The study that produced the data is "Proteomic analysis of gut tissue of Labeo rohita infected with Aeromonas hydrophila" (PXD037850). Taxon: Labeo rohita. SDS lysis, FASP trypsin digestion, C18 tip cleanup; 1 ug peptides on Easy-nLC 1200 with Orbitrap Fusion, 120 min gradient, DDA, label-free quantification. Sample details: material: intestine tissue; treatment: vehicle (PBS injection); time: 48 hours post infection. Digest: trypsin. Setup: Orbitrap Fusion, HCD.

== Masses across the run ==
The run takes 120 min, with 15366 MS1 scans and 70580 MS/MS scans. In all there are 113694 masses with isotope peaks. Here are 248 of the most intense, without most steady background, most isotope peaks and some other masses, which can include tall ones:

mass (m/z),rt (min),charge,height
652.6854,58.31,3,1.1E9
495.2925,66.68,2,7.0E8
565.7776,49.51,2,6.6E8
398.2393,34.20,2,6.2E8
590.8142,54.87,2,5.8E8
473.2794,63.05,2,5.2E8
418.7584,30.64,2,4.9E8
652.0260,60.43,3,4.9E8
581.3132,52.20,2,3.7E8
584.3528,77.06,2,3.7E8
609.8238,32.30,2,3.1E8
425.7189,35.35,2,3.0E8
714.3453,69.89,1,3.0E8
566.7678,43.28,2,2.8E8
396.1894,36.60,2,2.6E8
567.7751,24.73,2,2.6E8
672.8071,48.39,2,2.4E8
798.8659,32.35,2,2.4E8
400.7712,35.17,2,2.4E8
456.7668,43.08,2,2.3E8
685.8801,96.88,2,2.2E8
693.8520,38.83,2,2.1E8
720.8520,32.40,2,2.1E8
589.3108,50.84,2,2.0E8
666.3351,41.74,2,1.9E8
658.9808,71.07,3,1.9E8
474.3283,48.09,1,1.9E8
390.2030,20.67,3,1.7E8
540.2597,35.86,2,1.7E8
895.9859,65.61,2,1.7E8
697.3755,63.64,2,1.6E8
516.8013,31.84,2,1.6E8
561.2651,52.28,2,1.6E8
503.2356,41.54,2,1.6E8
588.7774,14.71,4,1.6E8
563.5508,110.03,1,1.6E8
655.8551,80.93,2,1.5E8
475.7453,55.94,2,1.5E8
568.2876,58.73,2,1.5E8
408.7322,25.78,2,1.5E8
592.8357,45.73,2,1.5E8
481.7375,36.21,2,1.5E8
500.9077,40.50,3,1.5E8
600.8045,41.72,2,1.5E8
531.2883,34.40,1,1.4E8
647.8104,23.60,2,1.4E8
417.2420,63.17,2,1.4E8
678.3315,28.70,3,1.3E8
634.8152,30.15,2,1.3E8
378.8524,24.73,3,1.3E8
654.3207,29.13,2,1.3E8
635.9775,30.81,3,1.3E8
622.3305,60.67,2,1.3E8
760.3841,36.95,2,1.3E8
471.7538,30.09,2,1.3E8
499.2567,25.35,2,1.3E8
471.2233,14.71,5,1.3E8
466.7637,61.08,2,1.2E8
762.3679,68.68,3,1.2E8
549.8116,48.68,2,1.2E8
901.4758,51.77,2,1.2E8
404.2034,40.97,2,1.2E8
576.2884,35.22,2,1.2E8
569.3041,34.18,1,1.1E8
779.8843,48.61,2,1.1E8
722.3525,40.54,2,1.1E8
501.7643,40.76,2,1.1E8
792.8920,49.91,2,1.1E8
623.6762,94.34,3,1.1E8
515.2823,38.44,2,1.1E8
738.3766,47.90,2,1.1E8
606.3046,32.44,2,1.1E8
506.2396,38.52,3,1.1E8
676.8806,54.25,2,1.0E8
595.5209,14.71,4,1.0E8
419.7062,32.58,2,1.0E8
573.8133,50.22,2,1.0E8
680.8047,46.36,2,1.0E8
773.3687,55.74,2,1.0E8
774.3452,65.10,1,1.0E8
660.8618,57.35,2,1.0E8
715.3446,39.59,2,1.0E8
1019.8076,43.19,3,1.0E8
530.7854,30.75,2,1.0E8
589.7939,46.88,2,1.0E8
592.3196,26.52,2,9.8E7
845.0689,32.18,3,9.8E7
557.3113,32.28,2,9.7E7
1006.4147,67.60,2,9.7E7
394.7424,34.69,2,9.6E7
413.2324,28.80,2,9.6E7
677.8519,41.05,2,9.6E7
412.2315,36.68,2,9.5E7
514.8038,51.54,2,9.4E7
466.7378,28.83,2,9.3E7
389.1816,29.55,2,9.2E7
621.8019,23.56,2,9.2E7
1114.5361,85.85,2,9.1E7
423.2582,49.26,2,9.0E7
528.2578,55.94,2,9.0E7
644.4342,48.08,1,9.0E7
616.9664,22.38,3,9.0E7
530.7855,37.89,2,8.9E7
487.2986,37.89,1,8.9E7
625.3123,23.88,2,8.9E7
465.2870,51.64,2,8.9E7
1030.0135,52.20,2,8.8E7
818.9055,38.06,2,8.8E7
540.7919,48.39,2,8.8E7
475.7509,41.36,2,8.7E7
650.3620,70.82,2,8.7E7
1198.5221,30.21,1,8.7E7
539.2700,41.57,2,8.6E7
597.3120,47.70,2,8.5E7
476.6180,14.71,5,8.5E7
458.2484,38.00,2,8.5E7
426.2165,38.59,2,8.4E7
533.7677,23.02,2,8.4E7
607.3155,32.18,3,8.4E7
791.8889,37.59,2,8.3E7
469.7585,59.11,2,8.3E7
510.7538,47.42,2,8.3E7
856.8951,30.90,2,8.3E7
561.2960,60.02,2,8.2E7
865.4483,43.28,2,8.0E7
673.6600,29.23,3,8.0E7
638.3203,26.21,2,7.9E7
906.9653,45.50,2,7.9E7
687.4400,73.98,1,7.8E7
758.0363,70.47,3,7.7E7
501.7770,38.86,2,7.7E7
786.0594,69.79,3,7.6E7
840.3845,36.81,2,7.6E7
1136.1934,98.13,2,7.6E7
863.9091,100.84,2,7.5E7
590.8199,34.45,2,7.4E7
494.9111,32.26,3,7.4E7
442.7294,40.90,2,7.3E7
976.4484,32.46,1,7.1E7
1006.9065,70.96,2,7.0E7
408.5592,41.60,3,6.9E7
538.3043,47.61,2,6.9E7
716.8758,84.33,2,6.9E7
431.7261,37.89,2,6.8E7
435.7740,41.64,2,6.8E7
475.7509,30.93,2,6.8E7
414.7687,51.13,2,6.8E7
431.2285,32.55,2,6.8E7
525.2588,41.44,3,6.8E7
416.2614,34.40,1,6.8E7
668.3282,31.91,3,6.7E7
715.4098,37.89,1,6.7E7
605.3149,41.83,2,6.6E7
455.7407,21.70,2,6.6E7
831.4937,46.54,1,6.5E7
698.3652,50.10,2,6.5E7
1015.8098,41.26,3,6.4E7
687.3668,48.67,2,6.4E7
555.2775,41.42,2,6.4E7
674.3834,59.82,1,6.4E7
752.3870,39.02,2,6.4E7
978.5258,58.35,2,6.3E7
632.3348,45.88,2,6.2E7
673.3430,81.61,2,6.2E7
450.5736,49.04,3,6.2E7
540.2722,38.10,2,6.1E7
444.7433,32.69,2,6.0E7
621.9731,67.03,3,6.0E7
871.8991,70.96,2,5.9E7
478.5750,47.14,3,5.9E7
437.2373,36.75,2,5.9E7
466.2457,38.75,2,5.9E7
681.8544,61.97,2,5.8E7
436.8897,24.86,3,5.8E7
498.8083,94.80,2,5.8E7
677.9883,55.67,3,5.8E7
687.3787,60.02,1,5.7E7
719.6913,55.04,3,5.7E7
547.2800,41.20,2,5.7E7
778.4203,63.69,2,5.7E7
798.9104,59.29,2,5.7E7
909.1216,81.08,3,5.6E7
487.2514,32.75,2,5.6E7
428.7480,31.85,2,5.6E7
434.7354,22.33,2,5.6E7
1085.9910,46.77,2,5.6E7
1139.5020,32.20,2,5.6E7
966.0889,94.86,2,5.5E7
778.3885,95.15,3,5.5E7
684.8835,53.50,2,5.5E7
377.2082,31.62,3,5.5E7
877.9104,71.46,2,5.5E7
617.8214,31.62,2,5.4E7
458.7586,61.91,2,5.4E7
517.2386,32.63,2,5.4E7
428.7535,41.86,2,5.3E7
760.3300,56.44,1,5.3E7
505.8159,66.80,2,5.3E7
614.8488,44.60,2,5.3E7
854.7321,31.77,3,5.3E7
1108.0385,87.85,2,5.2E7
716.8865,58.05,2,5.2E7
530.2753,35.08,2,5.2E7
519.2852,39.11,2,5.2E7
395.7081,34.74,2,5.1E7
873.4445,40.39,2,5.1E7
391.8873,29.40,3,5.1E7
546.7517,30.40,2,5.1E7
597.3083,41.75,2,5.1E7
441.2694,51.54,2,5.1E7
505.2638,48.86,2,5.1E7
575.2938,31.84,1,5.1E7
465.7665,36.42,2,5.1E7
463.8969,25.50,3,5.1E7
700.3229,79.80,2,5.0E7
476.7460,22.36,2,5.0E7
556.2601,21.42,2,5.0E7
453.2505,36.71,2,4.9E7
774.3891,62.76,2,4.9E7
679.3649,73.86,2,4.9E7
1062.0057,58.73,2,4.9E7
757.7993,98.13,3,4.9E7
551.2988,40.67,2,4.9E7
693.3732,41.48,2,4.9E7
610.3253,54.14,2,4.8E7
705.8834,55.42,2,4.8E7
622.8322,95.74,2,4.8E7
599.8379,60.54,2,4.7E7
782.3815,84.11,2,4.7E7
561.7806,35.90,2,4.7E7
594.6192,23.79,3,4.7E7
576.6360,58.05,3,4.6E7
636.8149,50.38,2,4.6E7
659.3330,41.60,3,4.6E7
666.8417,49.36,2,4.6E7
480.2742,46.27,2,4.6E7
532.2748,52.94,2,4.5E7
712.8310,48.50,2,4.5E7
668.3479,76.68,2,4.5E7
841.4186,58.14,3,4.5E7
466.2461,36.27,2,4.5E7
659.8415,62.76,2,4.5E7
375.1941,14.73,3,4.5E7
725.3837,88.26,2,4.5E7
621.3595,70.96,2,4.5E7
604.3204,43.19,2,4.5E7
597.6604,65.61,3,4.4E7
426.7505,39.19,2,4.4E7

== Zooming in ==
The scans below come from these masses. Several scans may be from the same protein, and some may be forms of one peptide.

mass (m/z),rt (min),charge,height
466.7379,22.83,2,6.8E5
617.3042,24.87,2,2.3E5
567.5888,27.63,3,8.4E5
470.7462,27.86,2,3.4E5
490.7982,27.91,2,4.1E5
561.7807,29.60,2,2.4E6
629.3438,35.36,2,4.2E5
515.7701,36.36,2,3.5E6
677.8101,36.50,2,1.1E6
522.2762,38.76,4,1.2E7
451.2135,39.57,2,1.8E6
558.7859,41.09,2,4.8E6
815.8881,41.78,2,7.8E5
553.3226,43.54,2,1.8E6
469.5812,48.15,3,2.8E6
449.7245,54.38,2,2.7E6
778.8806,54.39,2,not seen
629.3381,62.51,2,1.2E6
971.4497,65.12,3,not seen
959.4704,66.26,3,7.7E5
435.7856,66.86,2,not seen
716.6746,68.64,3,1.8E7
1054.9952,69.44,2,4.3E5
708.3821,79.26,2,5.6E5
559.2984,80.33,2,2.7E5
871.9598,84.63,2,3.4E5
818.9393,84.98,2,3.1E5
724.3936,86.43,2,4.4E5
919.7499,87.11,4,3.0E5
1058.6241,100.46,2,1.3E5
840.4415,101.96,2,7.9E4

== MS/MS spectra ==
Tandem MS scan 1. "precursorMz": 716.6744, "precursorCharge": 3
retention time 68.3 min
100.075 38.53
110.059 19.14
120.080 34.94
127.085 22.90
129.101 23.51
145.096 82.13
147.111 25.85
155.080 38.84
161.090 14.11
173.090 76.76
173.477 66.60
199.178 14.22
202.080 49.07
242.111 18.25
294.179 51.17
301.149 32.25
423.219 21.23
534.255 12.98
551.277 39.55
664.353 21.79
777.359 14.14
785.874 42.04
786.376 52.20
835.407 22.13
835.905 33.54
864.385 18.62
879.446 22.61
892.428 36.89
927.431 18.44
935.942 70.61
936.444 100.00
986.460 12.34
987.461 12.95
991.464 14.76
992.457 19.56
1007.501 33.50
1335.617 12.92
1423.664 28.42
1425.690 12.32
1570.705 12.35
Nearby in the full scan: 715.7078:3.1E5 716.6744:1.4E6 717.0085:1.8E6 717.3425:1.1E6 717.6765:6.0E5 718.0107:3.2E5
Fragment assignments: none
Proposed sequence: no reliable match

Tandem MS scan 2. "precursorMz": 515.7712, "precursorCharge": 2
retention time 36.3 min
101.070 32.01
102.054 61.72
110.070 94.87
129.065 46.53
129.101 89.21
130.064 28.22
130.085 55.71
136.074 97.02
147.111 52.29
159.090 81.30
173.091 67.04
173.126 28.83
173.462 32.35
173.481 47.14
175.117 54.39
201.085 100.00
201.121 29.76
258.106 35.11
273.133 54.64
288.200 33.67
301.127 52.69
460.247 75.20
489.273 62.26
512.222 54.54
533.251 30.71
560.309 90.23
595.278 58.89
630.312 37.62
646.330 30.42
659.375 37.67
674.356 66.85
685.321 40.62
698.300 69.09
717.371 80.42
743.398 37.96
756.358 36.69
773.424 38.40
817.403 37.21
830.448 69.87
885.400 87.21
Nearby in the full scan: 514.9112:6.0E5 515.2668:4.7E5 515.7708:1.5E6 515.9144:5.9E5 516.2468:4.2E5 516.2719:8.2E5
Fragment assignments: 147.111 -> y1+ +K; 533.251 -> y4+ +QEE; 646.330 -> y5+ +I; 717.371 -> y6+ +A; 830.448 -> y7+ +I; 201.085 -> b2+ +AE; 129.101 -> y1-H2O+; 130.085 -> y1-NH3+; 173.091 -> a2+; 101.070 -> Imm-Q; 102.054 -> Imm-E
Proposed sequence: AEIAIQEEK (prob. 80%)
Source protein: GTPase IMAP family member 8 (H4Q32_005035, A0ABQ8MZR5), if the peptide is right

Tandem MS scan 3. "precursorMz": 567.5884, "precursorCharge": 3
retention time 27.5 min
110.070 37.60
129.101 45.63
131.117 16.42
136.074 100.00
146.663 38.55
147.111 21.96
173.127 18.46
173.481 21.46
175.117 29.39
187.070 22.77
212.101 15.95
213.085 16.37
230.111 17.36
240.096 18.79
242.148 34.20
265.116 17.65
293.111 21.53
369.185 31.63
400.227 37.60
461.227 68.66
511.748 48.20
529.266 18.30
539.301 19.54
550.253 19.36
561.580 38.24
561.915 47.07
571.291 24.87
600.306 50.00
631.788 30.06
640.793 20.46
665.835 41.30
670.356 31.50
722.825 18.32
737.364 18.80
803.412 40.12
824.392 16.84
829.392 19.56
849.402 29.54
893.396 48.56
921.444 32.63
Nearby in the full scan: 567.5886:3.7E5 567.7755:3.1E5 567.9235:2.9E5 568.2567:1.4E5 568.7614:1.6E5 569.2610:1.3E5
Fragment assignments: 175.117 -> y1+ +R; 400.227 -> y3+ +PQ; 529.266 -> y4+ +E; 600.306 -> y5+ +A; 737.364 -> y6+ +H; 369.185 -> y6++; 824.392 -> y7+ +S; 921.444 -> y8+ +P; 461.227 -> y8++; 511.748 -> y9++ +T; 640.793 -> y11++ +EE; 631.788 -> y11-H2O++; 240.096 -> b2-H2O+; 230.111 -> a2+; 561.580 -> precursor-H2O+++; 265.116 -> internal EY-CO; 293.111 -> internal EY; 110.070 -> Imm-H; 136.074 -> Imm-Y; 561.915 -> precursor-H2O+++ M+1
Proposed sequence: QEYEETPSHAEPQR (prob. 99%)
Source protein: Heterogeneous nuclear ribonucleoprotein U-like protein 1 (H4Q32_002495, A0ABQ8MP27)

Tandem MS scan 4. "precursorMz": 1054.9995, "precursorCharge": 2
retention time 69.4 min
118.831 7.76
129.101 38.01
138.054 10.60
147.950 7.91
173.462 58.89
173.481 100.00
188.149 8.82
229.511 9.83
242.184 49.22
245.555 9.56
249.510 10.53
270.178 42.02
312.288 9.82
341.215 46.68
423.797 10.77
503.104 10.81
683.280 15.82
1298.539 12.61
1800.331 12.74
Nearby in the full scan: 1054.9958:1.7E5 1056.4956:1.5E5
Fragment assignments: none
Proposed sequence: no peptide assigned

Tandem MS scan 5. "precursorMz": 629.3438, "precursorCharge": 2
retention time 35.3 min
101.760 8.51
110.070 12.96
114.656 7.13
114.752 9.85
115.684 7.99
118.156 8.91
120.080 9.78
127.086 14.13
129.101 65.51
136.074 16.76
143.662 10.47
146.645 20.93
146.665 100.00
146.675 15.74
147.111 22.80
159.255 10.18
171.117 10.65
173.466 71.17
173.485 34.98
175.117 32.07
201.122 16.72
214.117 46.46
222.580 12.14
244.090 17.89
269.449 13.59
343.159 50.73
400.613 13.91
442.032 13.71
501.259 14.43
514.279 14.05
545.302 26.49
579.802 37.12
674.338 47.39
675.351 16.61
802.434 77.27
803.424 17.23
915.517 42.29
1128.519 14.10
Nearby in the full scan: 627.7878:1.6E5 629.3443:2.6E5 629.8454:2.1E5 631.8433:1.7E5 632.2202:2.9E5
Fragment assignments: 175.117 -> y1+ +R; 545.302 -> y4+ +ELQ; 674.338 -> y5+ +E; 802.434 -> y6+ +K; 915.517 -> y7+ +L; 579.802 -> y9++ +NE; 214.117 -> b2+ +VN; 343.159 -> b3+ +E
Proposed sequence: VNELKEELQR (prob. 99%)
Source protein: Heterogeneous nuclear ribonucleoprotein U-like protein 1 (H4Q32_002495, A0ABQ8MP27)

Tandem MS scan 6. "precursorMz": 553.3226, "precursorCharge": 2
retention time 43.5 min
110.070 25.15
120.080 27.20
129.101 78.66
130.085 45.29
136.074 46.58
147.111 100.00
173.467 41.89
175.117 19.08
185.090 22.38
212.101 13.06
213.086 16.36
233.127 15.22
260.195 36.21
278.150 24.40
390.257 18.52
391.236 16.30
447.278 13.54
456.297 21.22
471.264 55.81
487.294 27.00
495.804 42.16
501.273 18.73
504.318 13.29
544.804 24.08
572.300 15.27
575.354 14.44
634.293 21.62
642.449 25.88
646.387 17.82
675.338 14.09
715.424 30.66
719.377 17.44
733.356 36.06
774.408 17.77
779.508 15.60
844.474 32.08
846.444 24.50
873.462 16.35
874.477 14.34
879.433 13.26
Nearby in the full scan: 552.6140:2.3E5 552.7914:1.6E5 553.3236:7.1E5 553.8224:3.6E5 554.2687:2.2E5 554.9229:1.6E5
Fragment assignments: 147.111 -> y1+ +K; 260.195 -> y2+ +L; 642.449 -> y6+; 779.508 -> y7+ +H; 390.257 -> y7++; 447.278 -> y8++ +N; 495.804 -> y9++ +P; 213.086 -> b2+ +DP; 634.293 -> b6+; 733.356 -> b7+ +V; 846.444 -> b8+ +L; 129.101 -> y1-H2O+; 130.085 -> y1-NH3+; 487.294 -> y9-NH3++; 471.264 -> b9-H2O++; 185.090 -> a2+; 544.804 -> precursor-NH3++; 212.101 -> internal PN; 110.070 -> Imm-H
Proposed sequence: DPNHAVVLLK (prob. 99%)
Source protein: Spondin-2 (H4Q32_021330, A0ABQ8M5W5)

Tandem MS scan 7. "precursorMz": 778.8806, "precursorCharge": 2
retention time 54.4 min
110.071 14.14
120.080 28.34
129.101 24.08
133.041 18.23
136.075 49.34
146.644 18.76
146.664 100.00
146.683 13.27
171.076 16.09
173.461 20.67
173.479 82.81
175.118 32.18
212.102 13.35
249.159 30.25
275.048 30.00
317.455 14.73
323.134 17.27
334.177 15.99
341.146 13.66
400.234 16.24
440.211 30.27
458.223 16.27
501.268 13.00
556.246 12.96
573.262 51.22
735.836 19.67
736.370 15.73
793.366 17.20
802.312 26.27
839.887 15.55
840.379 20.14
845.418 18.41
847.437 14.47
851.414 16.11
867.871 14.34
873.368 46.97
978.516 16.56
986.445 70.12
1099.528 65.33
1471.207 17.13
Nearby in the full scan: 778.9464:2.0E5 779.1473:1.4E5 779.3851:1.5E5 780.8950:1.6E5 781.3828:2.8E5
Fragment assignments: 175.118 -> y1+ +R; 573.262 -> y5+; 802.312 -> y7+ +ND; 873.368 -> y8+ +A; 986.445 -> y9+ +L; 1099.528 -> y10+ +I; 458.223 -> b5+; 556.246 -> y5-NH3+; 341.146 -> b4-H2O+; 440.211 -> b5-H2O+
Proposed sequence: EGATVILANDPDADR (prob. 90%)
Source protein: Phosphoglucomutase-2 (H4Q32_005404, A0ABQ8N0L7)

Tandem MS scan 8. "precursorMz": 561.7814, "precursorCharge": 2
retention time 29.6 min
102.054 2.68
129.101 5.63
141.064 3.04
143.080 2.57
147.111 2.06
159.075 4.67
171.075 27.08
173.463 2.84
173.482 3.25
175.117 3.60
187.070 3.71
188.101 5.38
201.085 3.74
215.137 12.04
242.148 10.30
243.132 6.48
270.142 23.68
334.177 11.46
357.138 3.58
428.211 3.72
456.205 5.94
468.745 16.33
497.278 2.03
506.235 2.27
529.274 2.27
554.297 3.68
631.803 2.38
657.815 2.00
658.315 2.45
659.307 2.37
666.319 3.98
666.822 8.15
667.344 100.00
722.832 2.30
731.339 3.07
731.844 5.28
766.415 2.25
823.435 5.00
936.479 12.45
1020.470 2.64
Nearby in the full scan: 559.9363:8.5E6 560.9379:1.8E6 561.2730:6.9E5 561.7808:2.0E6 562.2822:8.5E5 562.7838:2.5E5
Fragment assignments: 175.117 -> y1+ +R; 497.278 -> y5+; 554.297 -> y6+ +G; 667.344 -> y7+ +P(+15.99); 334.177 -> y7++; 766.415 -> y8+ +V; 823.435 -> y9+ +G; 936.479 -> y10+ +P(+15.99); 468.745 -> y10++; 187.070 -> b2+ +GE; 357.138 -> b4+ +P(+15.99)G; 456.205 -> b5+ +V; 159.075 -> a2+; 428.211 -> a5+; 143.080 -> internal P(+15.99)G-CO; 171.075 -> internal P(+15.99)G; 270.142 -> internal P(+15.99)GV; 102.054 -> Imm-E
Proposed sequence: GEP(+15.99)GVP(+15.99)GPAGPR (prob. 90%)
Source protein: Collagen alpha-1(XVI) chain isoform X1 (ROHU_020855, A0A498N034)

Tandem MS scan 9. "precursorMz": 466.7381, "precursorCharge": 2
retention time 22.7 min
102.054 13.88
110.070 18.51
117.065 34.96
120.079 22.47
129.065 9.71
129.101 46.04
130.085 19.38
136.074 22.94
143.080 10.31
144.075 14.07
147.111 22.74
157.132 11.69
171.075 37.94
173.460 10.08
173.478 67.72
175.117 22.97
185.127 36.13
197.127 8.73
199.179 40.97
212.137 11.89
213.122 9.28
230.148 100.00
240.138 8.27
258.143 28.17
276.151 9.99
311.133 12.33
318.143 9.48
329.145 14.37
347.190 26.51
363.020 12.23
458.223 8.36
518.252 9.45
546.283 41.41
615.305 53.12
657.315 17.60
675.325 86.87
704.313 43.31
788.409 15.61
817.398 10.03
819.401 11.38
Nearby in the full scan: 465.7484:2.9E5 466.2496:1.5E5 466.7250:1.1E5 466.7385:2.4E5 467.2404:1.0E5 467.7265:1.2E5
Fragment assignments: 147.111 -> y1+ +K; 276.151 -> y2+ +E; 347.190 -> y3+ +A; 546.283 -> y5+ +AQ; 675.325 -> y6+ +E; 788.409 -> y7+ +L; 258.143 -> b2+ +(+57.02)-SL; 458.223 -> b4+ +EA; 657.315 -> b6+ +QA; 129.101 -> y1-H2O+; 130.085 -> y1-NH3+; 117.065 -> a1+; 230.148 -> a2+; 311.133 -> internal EAQ-H2O; 329.145 -> internal EAQ; 102.054 -> Imm-E
Proposed sequence: (+57.02)-SLEAQAEK (prob. 85%)
Source protein: SH2 domain-containing protein (H4Q32_000458, A0ABQ8LIQ3)

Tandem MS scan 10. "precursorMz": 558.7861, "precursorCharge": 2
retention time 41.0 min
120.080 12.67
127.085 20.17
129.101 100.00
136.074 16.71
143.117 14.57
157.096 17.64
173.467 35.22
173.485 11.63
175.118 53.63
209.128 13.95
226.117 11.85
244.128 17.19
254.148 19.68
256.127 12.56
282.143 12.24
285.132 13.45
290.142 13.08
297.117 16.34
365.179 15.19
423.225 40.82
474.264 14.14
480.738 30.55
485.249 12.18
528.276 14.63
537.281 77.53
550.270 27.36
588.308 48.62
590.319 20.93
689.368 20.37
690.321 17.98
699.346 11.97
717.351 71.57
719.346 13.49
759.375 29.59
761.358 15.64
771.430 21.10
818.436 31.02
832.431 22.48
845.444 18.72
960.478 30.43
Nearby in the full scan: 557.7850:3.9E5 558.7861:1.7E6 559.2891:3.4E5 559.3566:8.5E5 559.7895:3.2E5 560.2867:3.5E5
Fragment assignments: 175.118 -> y1+ +R; 290.142 -> y2+ +D; 474.264 -> y4+ +AI; 588.308 -> y5+ +N; 717.351 -> y6+ +E; 845.444 -> y7+ +K; 423.225 -> y7++; 960.478 -> y8+ +D; 480.738 -> y8++; 157.096 -> b1+ +(+43.01)-L; 699.346 -> y6-H2O+; 256.127 -> b4-H2O++; 129.101 -> a1+; 244.128 -> a2+; 550.270 -> precursor-NH3++
Proposed sequence: (+43.01)-LDKENAIDR (prob. 45%); (+43.01)-LDKENALDR (prob. 45%)
I/L variants: identical fragment masses.
Source protein: SH2 domain-containing protein (H4Q32_000458, A0ABQ8LIQ3)

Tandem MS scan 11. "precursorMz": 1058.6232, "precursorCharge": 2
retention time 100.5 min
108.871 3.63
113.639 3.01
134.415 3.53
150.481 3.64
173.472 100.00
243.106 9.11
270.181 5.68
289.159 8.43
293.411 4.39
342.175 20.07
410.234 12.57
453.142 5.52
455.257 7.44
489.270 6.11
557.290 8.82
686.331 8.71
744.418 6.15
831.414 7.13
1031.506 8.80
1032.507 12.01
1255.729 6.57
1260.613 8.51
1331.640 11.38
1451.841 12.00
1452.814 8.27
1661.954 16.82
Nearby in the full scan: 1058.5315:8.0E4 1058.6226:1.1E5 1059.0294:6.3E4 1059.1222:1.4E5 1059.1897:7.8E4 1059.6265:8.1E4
Fragment assignments: 744.418 -> y7+; 1451.841 -> y14+; 1661.954 -> y16+ +PI; 243.106 -> b3+ +GGQ; 342.175 -> b4+ +V; 455.257 -> b5+ +I
Proposed sequence: GGQVIPIPVAEIVVGDIAQIK (prob. 90%)
Source protein: a variant or close relative of Calcium-transporting ATPase (ROHU_035519, A0A498LE85)

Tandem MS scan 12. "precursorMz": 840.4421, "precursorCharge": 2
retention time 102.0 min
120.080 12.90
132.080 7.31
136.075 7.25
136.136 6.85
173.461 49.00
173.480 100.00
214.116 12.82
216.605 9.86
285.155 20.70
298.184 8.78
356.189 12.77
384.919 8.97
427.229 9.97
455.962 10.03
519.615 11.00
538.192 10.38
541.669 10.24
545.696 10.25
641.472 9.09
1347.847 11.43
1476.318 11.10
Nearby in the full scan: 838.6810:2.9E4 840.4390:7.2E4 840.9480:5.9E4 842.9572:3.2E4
Fragment assignments: 214.116 -> b2+ +(+43.01)-GI; 285.155 -> b3+ +A; 356.189 -> b4+ +A; 427.229 -> b5+ +A
Proposed sequence: (+43.01)-GIAAAIEQNLEPWPK (prob. 40%)
Source protein: Phosphoglucomutase-2 (H4Q32_005404, A0ABQ8N0L7), if the peptide is right

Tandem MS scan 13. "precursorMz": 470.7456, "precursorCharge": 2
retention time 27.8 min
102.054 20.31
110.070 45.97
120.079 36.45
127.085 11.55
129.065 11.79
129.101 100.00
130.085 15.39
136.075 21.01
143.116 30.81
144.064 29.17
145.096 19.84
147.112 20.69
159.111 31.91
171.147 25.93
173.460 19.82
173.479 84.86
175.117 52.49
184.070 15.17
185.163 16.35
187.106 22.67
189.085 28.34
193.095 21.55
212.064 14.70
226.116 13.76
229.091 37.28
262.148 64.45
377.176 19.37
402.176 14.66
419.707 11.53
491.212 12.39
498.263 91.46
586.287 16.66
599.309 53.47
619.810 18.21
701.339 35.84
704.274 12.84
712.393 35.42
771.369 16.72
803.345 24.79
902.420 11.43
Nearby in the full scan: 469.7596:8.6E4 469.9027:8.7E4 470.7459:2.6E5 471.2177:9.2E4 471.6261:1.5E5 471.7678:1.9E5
Fragment assignments: 498.263 -> y4+; 599.309 -> y5+ +T; 712.393 -> y6+ +L; 229.091 -> b2+ +NN; 212.064 -> b2-NH3+; 102.054 -> Imm-E
Proposed sequence: NNLTPRPE (prob. 70%)
Source protein: Phosphoglucomutase-2 (H4Q32_005404, A0ABQ8N0L7), if the peptide is right

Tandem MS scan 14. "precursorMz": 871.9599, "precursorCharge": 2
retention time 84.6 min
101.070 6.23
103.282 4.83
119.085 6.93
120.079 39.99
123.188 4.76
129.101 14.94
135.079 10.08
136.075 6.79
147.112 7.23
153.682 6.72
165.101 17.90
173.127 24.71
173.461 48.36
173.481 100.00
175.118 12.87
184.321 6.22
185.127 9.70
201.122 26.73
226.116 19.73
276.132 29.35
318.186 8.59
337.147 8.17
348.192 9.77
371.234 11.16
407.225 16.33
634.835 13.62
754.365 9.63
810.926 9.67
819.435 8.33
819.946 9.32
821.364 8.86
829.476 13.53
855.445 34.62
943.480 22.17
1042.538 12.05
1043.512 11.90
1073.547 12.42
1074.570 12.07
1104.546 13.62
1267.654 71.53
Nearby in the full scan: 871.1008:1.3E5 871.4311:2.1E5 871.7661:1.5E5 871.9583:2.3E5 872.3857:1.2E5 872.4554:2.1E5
Fragment assignments: 147.112 -> y1+ +K; 943.480 -> y8+; 1042.538 -> y9+ +V; 1267.654 -> y11+ +PQ; 201.122 -> b2+ +SL; 348.192 -> b3+ +F; 129.101 -> y1-H2O+; 819.435 -> y14-H2O++; 173.127 -> a2+; 101.070 -> Imm-Q; 120.079 -> Imm-F; 136.075 -> Imm-Y
Proposed sequence: SLFQPQVSFYNTLAK (prob. 90%)
Source protein: Transport Sec24C-like isoform X2 (ROHU_030949, A0A498LXN0)

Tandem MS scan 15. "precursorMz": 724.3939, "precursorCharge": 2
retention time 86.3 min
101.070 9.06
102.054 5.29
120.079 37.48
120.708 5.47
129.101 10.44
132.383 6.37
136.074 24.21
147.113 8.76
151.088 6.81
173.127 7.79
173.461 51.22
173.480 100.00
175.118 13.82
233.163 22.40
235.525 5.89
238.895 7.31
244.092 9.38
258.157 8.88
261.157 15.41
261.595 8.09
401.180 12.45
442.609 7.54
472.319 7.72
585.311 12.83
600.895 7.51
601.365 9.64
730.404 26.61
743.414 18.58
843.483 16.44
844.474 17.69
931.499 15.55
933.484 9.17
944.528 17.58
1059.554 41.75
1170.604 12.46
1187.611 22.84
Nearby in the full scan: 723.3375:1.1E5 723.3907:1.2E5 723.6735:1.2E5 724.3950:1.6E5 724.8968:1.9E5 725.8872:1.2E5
Fragment assignments: 175.118 -> y1+ +R; 472.319 -> y4+ +IAL; 601.365 -> y5+ +E; 730.404 -> y6+ +E; 843.483 -> y7+ +I; 944.528 -> y8+ +T; 1059.554 -> y9+ +D; 1187.611 -> y10+ +Q; 261.157 -> b2+ +FL; 585.311 -> y10-H2O++; 233.163 -> a2+; 244.092 -> internal QD; 101.070 -> Imm-Q; 102.054 -> Imm-E; 120.079 -> Imm-F
Proposed sequence: FLQDTIEEIALR (prob. 99%)
Source protein: Mitochondrial proton/calcium exchanger protein (ROHU_032686, A0A498LN44)

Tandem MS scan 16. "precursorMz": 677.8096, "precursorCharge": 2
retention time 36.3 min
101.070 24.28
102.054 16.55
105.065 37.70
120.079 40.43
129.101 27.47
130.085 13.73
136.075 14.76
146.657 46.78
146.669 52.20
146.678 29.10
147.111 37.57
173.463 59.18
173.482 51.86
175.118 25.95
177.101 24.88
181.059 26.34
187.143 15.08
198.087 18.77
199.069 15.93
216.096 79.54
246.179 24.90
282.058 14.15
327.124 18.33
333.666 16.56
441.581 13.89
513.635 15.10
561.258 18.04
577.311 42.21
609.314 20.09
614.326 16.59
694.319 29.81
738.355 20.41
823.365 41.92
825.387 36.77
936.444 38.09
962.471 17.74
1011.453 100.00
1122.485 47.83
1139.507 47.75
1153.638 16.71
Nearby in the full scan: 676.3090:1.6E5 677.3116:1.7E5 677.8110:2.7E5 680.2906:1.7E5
Fragment assignments: 147.111 -> y1+ +K; 246.179 -> y2+ +V; 609.314 -> y5+ +SFE; 738.355 -> y6+ +E; 825.387 -> y7+ +S; 1011.453 -> y9+ +GE; 1139.507 -> y10+ +Q; 216.096 -> b2+ +SQ; 129.101 -> y1-H2O+; 130.085 -> y1-NH3+; 1122.485 -> y10-NH3+; 561.258 -> y10-H2O++; 198.087 -> b2-H2O+; 199.069 -> b2-NH3+; 327.124 -> b3-NH3+; 101.070 -> Imm-Q; 102.054 -> Imm-E; 120.079 -> Imm-F
Proposed sequence: SQQGESESFEVK (prob. 99%)
Source protein: Heterogeneous nuclear ribonucleoprotein U-like protein 1 (H4Q32_002495, A0ABQ8MP27)

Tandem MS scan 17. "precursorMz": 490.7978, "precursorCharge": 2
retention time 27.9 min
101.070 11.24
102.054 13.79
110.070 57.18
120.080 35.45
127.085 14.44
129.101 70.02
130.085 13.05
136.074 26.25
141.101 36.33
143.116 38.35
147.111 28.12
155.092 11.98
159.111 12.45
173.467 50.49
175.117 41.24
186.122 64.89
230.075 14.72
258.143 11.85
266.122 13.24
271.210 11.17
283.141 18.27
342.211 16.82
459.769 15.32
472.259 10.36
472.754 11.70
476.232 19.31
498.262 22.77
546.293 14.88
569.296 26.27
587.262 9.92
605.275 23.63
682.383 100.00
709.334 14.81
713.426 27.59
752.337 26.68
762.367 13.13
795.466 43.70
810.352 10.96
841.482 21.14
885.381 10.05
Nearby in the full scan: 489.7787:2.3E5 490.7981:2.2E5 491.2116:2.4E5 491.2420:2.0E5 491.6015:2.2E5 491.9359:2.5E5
Fragment assignments: 175.117 -> y1+ +R; 498.262 -> y4+ +PEP; 682.383 -> y6+ +AL; 795.466 -> y7+ +I; 186.122 -> b2+ +KG; 271.210 -> a3+; 102.054 -> Imm-E
Proposed sequence: KGIALPEPR (prob. 98%)
Source protein: Large ribosomal subunit protein mL44 (ROHU_026021, A0A498MC72)

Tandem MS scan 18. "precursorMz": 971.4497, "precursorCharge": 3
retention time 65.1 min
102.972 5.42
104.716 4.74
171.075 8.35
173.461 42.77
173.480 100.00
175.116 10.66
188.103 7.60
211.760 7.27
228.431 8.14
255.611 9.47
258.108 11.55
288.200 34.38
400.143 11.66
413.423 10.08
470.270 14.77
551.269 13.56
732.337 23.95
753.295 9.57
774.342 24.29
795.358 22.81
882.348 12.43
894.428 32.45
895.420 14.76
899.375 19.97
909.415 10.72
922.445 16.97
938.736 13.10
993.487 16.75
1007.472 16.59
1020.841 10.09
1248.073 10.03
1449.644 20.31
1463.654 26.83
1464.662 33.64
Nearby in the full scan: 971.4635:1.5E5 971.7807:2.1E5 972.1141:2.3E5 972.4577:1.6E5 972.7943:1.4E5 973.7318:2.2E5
Fragment assignments: 175.116 -> y1+ +R; 288.200 -> y2+ +L; 795.358 -> y6+; 894.428 -> y7+ +V; 993.487 -> y8+ +V; 1463.654 -> y13+; 732.337 -> y13++; 922.445 -> y17++; 1007.472 -> y19++ +P(+15.99)G; 258.108 -> b3+ +GSP(+15.99); 899.375 -> b11+; 1449.644 -> b17+; 753.295 -> b9-H2O+; 882.348 -> b11-NH3+; 171.075 -> internal P(+15.99)G; 400.143 -> internal P(+15.99)GND; 1464.662 -> y13+ M+1
Proposed sequence: GSP(+15.99)GSP(+15.99)GQAGAP(+15.99)GPP(+15.99)GIP(+15.99)GNDAVVNYDDLR (prob. 35%)
Source protein: Collagen alpha-1(XVI) chain isoform X1 (ROHU_020855, A0A498N034), if the peptide is right

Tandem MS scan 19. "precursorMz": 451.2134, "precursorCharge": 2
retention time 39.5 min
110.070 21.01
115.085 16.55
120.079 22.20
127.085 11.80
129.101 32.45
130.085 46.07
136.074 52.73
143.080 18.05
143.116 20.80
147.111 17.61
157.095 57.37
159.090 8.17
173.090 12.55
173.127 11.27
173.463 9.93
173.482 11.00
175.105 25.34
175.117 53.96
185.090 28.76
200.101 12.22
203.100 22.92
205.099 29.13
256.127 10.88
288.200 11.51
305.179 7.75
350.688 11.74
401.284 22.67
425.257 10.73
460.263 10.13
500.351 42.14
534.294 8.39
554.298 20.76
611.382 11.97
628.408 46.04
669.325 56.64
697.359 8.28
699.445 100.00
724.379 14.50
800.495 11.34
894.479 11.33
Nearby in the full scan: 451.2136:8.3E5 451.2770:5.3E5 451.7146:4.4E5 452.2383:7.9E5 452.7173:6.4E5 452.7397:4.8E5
Fragment assignments: none
Proposed sequence: none found

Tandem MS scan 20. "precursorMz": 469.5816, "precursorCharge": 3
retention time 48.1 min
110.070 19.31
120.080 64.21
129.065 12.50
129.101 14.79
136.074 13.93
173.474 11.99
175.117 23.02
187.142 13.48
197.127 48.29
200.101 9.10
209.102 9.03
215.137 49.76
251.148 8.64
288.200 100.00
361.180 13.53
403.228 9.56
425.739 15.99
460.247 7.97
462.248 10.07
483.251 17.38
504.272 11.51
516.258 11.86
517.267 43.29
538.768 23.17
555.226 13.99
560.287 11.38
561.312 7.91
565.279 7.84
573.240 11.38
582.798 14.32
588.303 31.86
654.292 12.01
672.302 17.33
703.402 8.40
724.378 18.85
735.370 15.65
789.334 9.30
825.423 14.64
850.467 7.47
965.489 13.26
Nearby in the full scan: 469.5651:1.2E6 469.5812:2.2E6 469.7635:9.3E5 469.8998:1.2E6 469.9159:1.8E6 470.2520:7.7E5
Fragment assignments: 175.117 -> y1+ +R; 462.248 -> y4+ +VMG; 703.402 -> y6+ +IQ; 850.467 -> y7+ +F; 425.739 -> y7++; 120.080 -> Imm-F
Proposed sequence: TGVMPAFIQVMGR (prob. 45%)
Source protein: Very-long-chain (3R)-3-hydroxyacyl-CoA dehydratase (H4Q32_013806, A0ABQ8LS99), if the peptide is right

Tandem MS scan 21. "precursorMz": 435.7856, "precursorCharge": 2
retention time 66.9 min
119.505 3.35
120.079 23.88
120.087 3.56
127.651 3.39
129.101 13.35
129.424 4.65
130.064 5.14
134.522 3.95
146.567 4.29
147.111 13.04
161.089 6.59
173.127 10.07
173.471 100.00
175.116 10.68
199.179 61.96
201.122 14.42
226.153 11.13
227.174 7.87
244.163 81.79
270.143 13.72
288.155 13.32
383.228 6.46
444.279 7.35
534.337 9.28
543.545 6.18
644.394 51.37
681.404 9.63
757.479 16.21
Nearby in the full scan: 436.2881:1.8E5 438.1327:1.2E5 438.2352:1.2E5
Fragment assignments: 147.111 -> y1+ +K; 244.163 -> y2+ +P; 444.279 -> y4+ +SL; 644.394 -> y6+ +SI; 757.479 -> y7+ +L; 227.174 -> b2+ +LL; 129.101 -> y1-H2O+; 226.153 -> y2-H2O+; 199.179 -> a2+; 173.127 -> internal LS-CO; 201.122 -> internal LS; 270.143 -> internal SIS-H2O; 288.155 -> internal SIS
Proposed sequence: LLSISLPK (prob. 99%)
Source protein: Very-long-chain (3R)-3-hydroxyacyl-CoA dehydratase (H4Q32_013806, A0ABQ8LS99)

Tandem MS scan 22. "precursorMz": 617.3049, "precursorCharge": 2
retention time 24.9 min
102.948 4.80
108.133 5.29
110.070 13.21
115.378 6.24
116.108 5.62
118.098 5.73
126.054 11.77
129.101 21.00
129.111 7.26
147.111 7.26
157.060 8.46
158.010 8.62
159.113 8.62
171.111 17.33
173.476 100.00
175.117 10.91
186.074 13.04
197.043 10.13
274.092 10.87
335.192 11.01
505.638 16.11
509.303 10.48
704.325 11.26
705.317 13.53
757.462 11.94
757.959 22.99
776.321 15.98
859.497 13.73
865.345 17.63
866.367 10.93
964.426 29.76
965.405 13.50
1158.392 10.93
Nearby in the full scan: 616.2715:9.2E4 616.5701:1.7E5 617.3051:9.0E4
Fragment assignments: 175.117 -> y1+ +R; 705.317 -> y6+; 865.345 -> y7+ +C(+57.02); 171.111 -> b2+ +VA; 129.111 -> Imm-R
Proposed sequence: VAVVC(+57.02)SSNQNR (prob. 95%)
Source protein: protein-serine/threonine phosphatase (ROHU_008108, A0A498L4V5)

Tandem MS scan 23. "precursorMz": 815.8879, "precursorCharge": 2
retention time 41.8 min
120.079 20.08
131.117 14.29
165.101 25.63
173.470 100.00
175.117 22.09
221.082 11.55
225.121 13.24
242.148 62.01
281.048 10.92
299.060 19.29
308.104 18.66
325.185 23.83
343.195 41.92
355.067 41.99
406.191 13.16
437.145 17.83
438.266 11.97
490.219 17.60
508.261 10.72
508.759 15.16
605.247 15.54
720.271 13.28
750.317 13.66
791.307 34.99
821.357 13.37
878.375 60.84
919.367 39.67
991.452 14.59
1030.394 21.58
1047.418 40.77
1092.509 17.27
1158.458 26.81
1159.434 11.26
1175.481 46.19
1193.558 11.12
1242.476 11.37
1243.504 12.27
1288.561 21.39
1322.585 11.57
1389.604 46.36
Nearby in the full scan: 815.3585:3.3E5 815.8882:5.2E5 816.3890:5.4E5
Fragment assignments: 175.117 -> y1+ +R; 490.219 -> y4+ +AED; 605.247 -> y5+ +D; 720.271 -> y6+ +D; 791.307 -> y7+ +A; 919.367 -> y8+ +Q; 1047.418 -> y9+ +Q; 1175.481 -> y10+ +Q; 1288.561 -> y11+ +L; 1389.604 -> y12+ +T; 242.148 -> b2+ +IQ; 343.195 -> b3+ +T; 1030.394 -> y9-NH3+; 1158.458 -> y10-NH3+; 225.121 -> b2-NH3+; 325.185 -> b3-H2O+; 438.266 -> b4-H2O+
Proposed sequence: IQTLQQQADDAEDR (prob. 99%)
Source protein: SH2 domain-containing protein (H4Q32_000458, A0ABQ8LIQ3)

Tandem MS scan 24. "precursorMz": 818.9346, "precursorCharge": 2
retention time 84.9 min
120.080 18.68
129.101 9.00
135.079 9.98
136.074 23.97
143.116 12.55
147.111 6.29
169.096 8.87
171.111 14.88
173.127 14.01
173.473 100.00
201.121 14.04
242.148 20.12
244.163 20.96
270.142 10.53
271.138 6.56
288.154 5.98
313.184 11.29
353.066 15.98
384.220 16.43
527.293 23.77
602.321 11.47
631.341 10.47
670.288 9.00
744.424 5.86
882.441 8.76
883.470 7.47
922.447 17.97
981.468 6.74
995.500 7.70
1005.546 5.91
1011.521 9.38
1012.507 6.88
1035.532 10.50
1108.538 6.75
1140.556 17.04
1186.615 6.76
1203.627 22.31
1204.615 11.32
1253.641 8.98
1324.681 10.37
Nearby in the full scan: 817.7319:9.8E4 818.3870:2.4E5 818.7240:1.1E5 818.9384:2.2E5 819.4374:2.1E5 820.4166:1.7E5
Fragment assignments: 147.111 -> y1+ +K; 244.163 -> y2+ +P; 527.293 -> y4+ +PW; 1011.521 -> y8+; 1140.556 -> y9+ +E; 1253.641 -> y10+ +I; 1324.681 -> y11+ +A; 171.111 -> b2+ +GI; 242.148 -> b3+ +A; 313.184 -> b4+ +A; 384.220 -> b5+ +A; 129.101 -> y1-H2O+; 143.116 -> a2+
Proposed sequence: GIAAAIEQNLEPWPK (prob. 90%)
Source protein: Phosphoglucomutase-2 (H4Q32_005404, A0ABQ8N0L7)

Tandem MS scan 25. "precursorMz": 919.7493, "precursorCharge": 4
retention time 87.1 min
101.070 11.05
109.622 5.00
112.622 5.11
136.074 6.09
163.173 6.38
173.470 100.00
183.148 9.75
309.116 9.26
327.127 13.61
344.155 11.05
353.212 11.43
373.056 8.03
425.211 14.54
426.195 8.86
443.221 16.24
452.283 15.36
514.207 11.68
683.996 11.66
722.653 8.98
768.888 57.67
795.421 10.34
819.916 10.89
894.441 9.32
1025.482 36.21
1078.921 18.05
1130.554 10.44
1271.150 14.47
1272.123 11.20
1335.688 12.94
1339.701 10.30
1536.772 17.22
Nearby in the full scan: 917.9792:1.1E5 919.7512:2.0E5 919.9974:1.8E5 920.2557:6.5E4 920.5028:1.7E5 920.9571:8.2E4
Fragment assignments: 1536.772 -> y14+; 768.888 -> y14++; 1025.482 -> y19++; 683.996 -> y19+++; 1130.554 -> y21++ +PL; 1271.150 -> y24++ +PLA; 344.155 -> b3+ +QSQ; 443.221 -> b4+ +V; 795.421 -> b8+; 327.127 -> b3-NH3+; 425.211 -> b4-H2O+; 426.195 -> b4-NH3+; 101.070 -> a1+; 452.283 -> internal PLAAV; 514.207 -> internal PADET; 136.074 -> Imm-Y
Proposed sequence: QSQVPLAAVIKPLAPLPADETPPYLVDHGESGPIR (prob. 60%)
Source protein: Transport Sec24C-like isoform X2 (ROHU_030949, A0A498LXN0), if the peptide is right

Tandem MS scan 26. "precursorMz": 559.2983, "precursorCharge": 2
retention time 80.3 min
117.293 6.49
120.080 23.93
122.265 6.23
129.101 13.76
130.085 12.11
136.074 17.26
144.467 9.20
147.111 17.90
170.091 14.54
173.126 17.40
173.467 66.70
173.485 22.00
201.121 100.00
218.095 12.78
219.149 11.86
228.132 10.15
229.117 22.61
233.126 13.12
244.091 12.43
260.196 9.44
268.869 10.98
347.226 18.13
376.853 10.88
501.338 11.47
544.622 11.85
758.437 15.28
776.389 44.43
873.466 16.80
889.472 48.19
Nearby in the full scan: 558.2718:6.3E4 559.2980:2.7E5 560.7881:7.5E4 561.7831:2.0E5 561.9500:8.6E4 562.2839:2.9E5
Fragment assignments: 147.111 -> y1+ +K; 260.196 -> y2+ +L; 347.226 -> y3+ +S; 776.389 -> y6+ +NEW; 889.472 -> y7+ +I; 229.117 -> b2+ +DL; 129.101 -> y1-H2O+; 130.085 -> y1-NH3+; 201.121 -> a2+; 228.132 -> internal IN; 244.091 -> internal NE
Proposed sequence: DLINEWSLK (prob. 90%); IDINTWVEK (prob. 5%)
More than one sequence is compatible with the scan.
Source protein: Charged multivesicular body protein 3 (H4Q32_011347, A0ABQ8LVC1)

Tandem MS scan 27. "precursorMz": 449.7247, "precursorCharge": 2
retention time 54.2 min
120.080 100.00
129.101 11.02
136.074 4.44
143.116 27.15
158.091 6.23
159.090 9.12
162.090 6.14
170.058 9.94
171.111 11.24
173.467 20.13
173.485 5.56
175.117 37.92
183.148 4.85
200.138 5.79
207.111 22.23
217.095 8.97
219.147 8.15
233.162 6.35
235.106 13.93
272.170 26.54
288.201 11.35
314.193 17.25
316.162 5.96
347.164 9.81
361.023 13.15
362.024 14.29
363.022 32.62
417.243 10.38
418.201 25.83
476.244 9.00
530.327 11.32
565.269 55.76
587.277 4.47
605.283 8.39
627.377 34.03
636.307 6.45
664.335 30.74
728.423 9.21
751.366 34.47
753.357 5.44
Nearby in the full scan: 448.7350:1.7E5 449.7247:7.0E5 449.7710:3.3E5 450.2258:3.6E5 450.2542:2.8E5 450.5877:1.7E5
Fragment assignments: 175.117 -> y1+ +R; 347.164 -> y3+ +GD; 418.201 -> y4+ +A; 565.269 -> y5+ +F; 664.335 -> y6+ +V; 751.366 -> y7+ +S; 235.106 -> b2+ +FS; 158.091 -> y1-NH3+; 217.095 -> b2-H2O+; 316.162 -> b3-H2O+; 207.111 -> a2+; 120.080 -> Imm-F
Proposed sequence: FSVFAGDR (prob. 99%)
Source protein: Spondin-2 (H4Q32_021330, A0ABQ8M5W5)

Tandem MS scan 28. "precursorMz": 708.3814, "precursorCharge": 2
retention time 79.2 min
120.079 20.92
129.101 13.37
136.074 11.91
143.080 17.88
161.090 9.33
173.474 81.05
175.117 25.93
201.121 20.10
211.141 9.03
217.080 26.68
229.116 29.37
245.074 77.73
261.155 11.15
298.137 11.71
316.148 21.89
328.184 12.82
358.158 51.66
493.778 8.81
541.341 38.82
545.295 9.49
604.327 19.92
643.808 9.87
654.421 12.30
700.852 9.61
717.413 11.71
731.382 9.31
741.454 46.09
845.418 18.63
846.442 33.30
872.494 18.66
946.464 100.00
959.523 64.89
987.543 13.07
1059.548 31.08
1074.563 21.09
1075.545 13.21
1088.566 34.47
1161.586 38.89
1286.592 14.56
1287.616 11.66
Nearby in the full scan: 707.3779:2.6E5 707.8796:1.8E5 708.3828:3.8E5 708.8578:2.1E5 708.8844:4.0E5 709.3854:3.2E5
Fragment assignments: 175.117 -> y1+ +R; 541.341 -> y5+; 654.421 -> y6+ +L; 741.454 -> y7+ +S; 872.494 -> y8+ +M; 959.523 -> y9+ +S; 1088.566 -> y10+ +E; 229.116 -> b2+ +LD; 328.184 -> b3+ +V; 201.121 -> a2+; 298.137 -> internal VES-H2O; 316.148 -> internal VES
Proposed sequence: LDVESMSLPVAVR (prob. 99%)
Source protein: Transport Sec24C-like isoform X2 (ROHU_030949, A0A498LXN0)

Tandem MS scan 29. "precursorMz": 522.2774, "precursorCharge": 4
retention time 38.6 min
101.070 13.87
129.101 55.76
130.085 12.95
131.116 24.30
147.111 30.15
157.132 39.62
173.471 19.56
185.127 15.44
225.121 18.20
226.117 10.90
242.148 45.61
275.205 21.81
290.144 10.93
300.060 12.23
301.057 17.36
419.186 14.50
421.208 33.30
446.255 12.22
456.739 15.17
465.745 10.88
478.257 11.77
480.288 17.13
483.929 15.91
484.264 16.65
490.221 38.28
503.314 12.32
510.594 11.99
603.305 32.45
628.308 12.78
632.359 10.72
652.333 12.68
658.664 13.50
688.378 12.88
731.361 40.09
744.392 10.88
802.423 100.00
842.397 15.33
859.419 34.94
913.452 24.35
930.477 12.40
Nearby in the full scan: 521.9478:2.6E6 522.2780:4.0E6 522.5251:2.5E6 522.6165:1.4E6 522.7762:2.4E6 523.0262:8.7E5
Fragment assignments: none
Proposed sequence: not identified

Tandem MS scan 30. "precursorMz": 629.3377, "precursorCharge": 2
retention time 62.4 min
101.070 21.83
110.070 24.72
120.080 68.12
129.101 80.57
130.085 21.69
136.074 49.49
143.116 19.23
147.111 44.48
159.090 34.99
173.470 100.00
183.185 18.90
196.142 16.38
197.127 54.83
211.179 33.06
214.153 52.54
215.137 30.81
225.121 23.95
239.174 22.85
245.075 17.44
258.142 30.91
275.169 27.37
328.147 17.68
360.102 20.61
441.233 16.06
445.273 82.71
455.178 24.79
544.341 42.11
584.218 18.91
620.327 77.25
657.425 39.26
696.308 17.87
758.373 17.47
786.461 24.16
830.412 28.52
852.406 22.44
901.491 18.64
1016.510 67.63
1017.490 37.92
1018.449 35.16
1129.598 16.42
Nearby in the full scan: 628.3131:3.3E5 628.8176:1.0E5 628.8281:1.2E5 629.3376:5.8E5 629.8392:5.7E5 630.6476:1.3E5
Fragment assignments: 147.111 -> y1+ +K; 275.169 -> y2+ +Q; 445.273 -> y4+ +GL; 544.341 -> y5+ +V; 657.425 -> y6+ +L; 786.461 -> y7+ +E; 901.491 -> y8+ +D; 1016.510 -> y9+ +D; 1129.598 -> y10+ +L; 129.101 -> y1-H2O+; 130.085 -> y1-NH3+; 258.142 -> y2-NH3+; 225.121 -> b2-NH3+; 584.218 -> b5-NH3+; 696.308 -> b6-H2O+; 852.406 -> b8-H2O+; 101.070 -> a1+; 214.153 -> a2+; 620.327 -> precursor-H2O++; 245.075 -> internal DE; 360.102 -> internal DDE
Proposed sequence: QLDDELVGLQK (prob. 99%)
Source protein: SH2 domain-containing protein (H4Q32_000458, A0ABQ8LIQ3)

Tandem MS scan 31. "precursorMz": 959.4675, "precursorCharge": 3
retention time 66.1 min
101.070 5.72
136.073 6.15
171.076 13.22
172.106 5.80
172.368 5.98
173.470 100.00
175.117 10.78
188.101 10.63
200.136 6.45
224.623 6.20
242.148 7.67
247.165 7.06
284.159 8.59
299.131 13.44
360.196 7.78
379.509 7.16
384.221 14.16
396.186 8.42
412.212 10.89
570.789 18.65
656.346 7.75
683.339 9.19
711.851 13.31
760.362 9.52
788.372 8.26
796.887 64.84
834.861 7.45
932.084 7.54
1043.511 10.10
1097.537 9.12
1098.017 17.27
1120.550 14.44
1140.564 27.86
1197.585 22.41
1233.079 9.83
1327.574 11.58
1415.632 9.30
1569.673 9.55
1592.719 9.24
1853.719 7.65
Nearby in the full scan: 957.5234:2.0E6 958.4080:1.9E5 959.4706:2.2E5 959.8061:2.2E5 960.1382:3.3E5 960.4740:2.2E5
Fragment assignments: 175.117 -> y1+ +R; 360.196 -> y3+ +GQ; 760.362 -> y7+; 1043.511 -> y10+ +P(+15.99)GL; 1140.564 -> y11+ +P; 570.789 -> y11++; 1197.585 -> y12+ +G; 711.851 -> y14++ +PQ; 796.887 -> y16++ +P(+15.99)G; 1233.079 -> y25++; 299.131 -> b4+; 412.212 -> b5+ +L; 788.372 -> y16-NH3++; 101.070 -> a2+; 384.221 -> a5+; 171.076 -> internal P(+15.99)G; 284.159 -> internal P(+15.99)GL; 396.186 -> internal P(+15.99)GPQ
Proposed sequence: GAP(+15.99)GLP(+15.99)GTP(+15.99)GNIGFP(+15.99)GPQGPP(+15.99)GLSGQQGQR (prob. 35%)
Source protein: Collagen alpha-1(XVI) chain isoform X1 (ROHU_020855, A0A498N034), if the peptide is right

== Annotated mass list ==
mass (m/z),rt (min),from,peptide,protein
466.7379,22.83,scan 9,(+57.02)-SLEAQAEK,SH2 domain-containing protein (A0ABQ8LIQ3)
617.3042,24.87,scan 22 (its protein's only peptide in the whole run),VAVVC(+57.02)SSNQNR,protein-serine/threonine phosphatase (A0A498L4V5) (rests on one peptide)
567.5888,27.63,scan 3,QEYEETPSHAEPQR,Heterogeneous nuclear ribonucleoprotein U-like protein 1 (A0ABQ8MP27)
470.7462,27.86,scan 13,NNLTPRPE (uncertain),"Phosphoglucomutase-2 (A0ABQ8N0L7), if the peptide is right"
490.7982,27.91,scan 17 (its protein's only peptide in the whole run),KGIALPEPR,Large ribosomal subunit protein mL44 (A0A498MC72) (rests on one peptide)
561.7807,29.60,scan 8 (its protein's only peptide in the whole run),GEP(+15.99)GVP(+15.99)GPAGPR,Collagen alpha-1(XVI) chain isoform X1 (A0A498N034) (rests on one peptide)
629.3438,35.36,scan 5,VNELKEELQR,Heterogeneous nuclear ribonucleoprotein U-like protein 1 (A0ABQ8MP27)
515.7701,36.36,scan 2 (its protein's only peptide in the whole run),AEIAIQEEK (uncertain),"GTPase IMAP family member 8 (A0ABQ8MZR5), if the peptide is right (rests on one peptide)"
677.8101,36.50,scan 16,SQQGESESFEVK,Heterogeneous nuclear ribonucleoprotein U-like protein 1 (A0ABQ8MP27)
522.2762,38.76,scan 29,unknown,-
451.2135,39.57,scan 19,unknown,-
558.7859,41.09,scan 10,(+43.01)-LDKENAIDR (I or L uncertain),SH2 domain-containing protein (A0ABQ8LIQ3)
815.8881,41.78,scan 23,IQTLQQQADDAEDR,SH2 domain-containing protein (A0ABQ8LIQ3)
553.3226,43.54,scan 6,DPNHAVVLLK,Spondin-2 (A0ABQ8M5W5)
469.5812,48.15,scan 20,TGVMPAFIQVMGR (only a guess),"Very-long-chain (3R)-3-hydroxyacyl-CoA dehydratase (A0ABQ8LS99), if the peptide is right"
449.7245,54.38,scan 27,FSVFAGDR,Spondin-2 (A0ABQ8M5W5)
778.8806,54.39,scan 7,EGATVILANDPDADR,Phosphoglucomutase-2 (A0ABQ8N0L7)
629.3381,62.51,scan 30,QLDDELVGLQK,SH2 domain-containing protein (A0ABQ8LIQ3)
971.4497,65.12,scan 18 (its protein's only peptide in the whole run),GSP(+15.99)GSP(+15.99)GQAGAP(+15.99)GPP(+15.99)GIP(+15.99)GNDAVVNYDDLR (only a guess),"Collagen alpha-1(XVI) chain isoform X1 (A0A498N034), if the peptide is right (rests on one peptide)"
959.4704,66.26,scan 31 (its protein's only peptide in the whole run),GAP(+15.99)GLP(+15.99)GTP(+15.99)GNIGFP(+15.99)GPQGPP(+15.99)GLSGQQGQR (only a guess),"Collagen alpha-1(XVI) chain isoform X1 (A0A498N034), if the peptide is right (rests on one peptide)"
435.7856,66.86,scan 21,LLSISLPK,Very-long-chain (3R)-3-hydroxyacyl-CoA dehydratase (A0ABQ8LS99)
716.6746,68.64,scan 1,unknown,-
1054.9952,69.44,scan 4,unknown,-
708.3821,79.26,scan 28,LDVESMSLPVAVR,Transport Sec24C-like isoform X2 (A0A498LXN0)
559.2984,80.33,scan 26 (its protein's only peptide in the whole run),DLINEWSLK,Charged multivesicular body protein 3 (A0ABQ8LVC1) (rests on one peptide)
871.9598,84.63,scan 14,SLFQPQVSFYNTLAK,Transport Sec24C-like isoform X2 (A0A498LXN0)
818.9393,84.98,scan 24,GIAAAIEQNLEPWPK,Phosphoglucomutase-2 (A0ABQ8N0L7)
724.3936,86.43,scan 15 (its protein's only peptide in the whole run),FLQDTIEEIALR,Mitochondrial proton/calcium exchanger protein (A0A498LN44) (rests on one peptide)
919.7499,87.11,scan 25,QSQVPLAAVIKPLAPLPADETPPYLVDHGESGPIR (uncertain),"Transport Sec24C-like isoform X2 (A0A498LXN0), if the peptide is right"
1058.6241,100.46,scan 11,GGQVIPIPVAEIVVGDIAQIK,a variant or close relative of Calcium-transporting ATPase (A0A498LE85)
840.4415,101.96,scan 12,(+43.01)-GIAAAIEQNLEPWPK (only a guess),"Phosphoglucomutase-2 (A0ABQ8N0L7), if the peptide is right"

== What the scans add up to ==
- Scans 3, 5 and 16: 3 peptides of Heterogeneous nuclear ribonucleoprotein U-like protein 1 (H4Q32_002495, A0ABQ8MP27). These scans cover residues 11-20, 160-173 and 194-205 of its 825 residues.
- Scans 6 and 27: 2 peptides of Spondin-2 (H4Q32_021330, A0ABQ8M5W5). These scans cover residues 403-412 and 441-448 of its 792 residues.
- Scans 7 and 24: 2 peptides of Phosphoglucomutase-2 (H4Q32_005404, A0ABQ8N0L7). These scans cover residues 189-203 and 311-325 of its 611 residues. Scans 12 and 13 may belong here too.
- Scans 9, 10, 23 and 30: 4 peptides of SH2 domain-containing protein (H4Q32_000458, A0ABQ8LIQ3). These scans cover residues 13-21, 38-48, 97-110 and 253-260 of its 758 residues.
- Scans 14 and 28: 2 peptides of Transport Sec24C-like isoform X2 (ROHU_030949, A0A498LXN0). These scans cover residues 846-860 and 1132-1144 of its 1269 residues. Scan 25 may belong here too.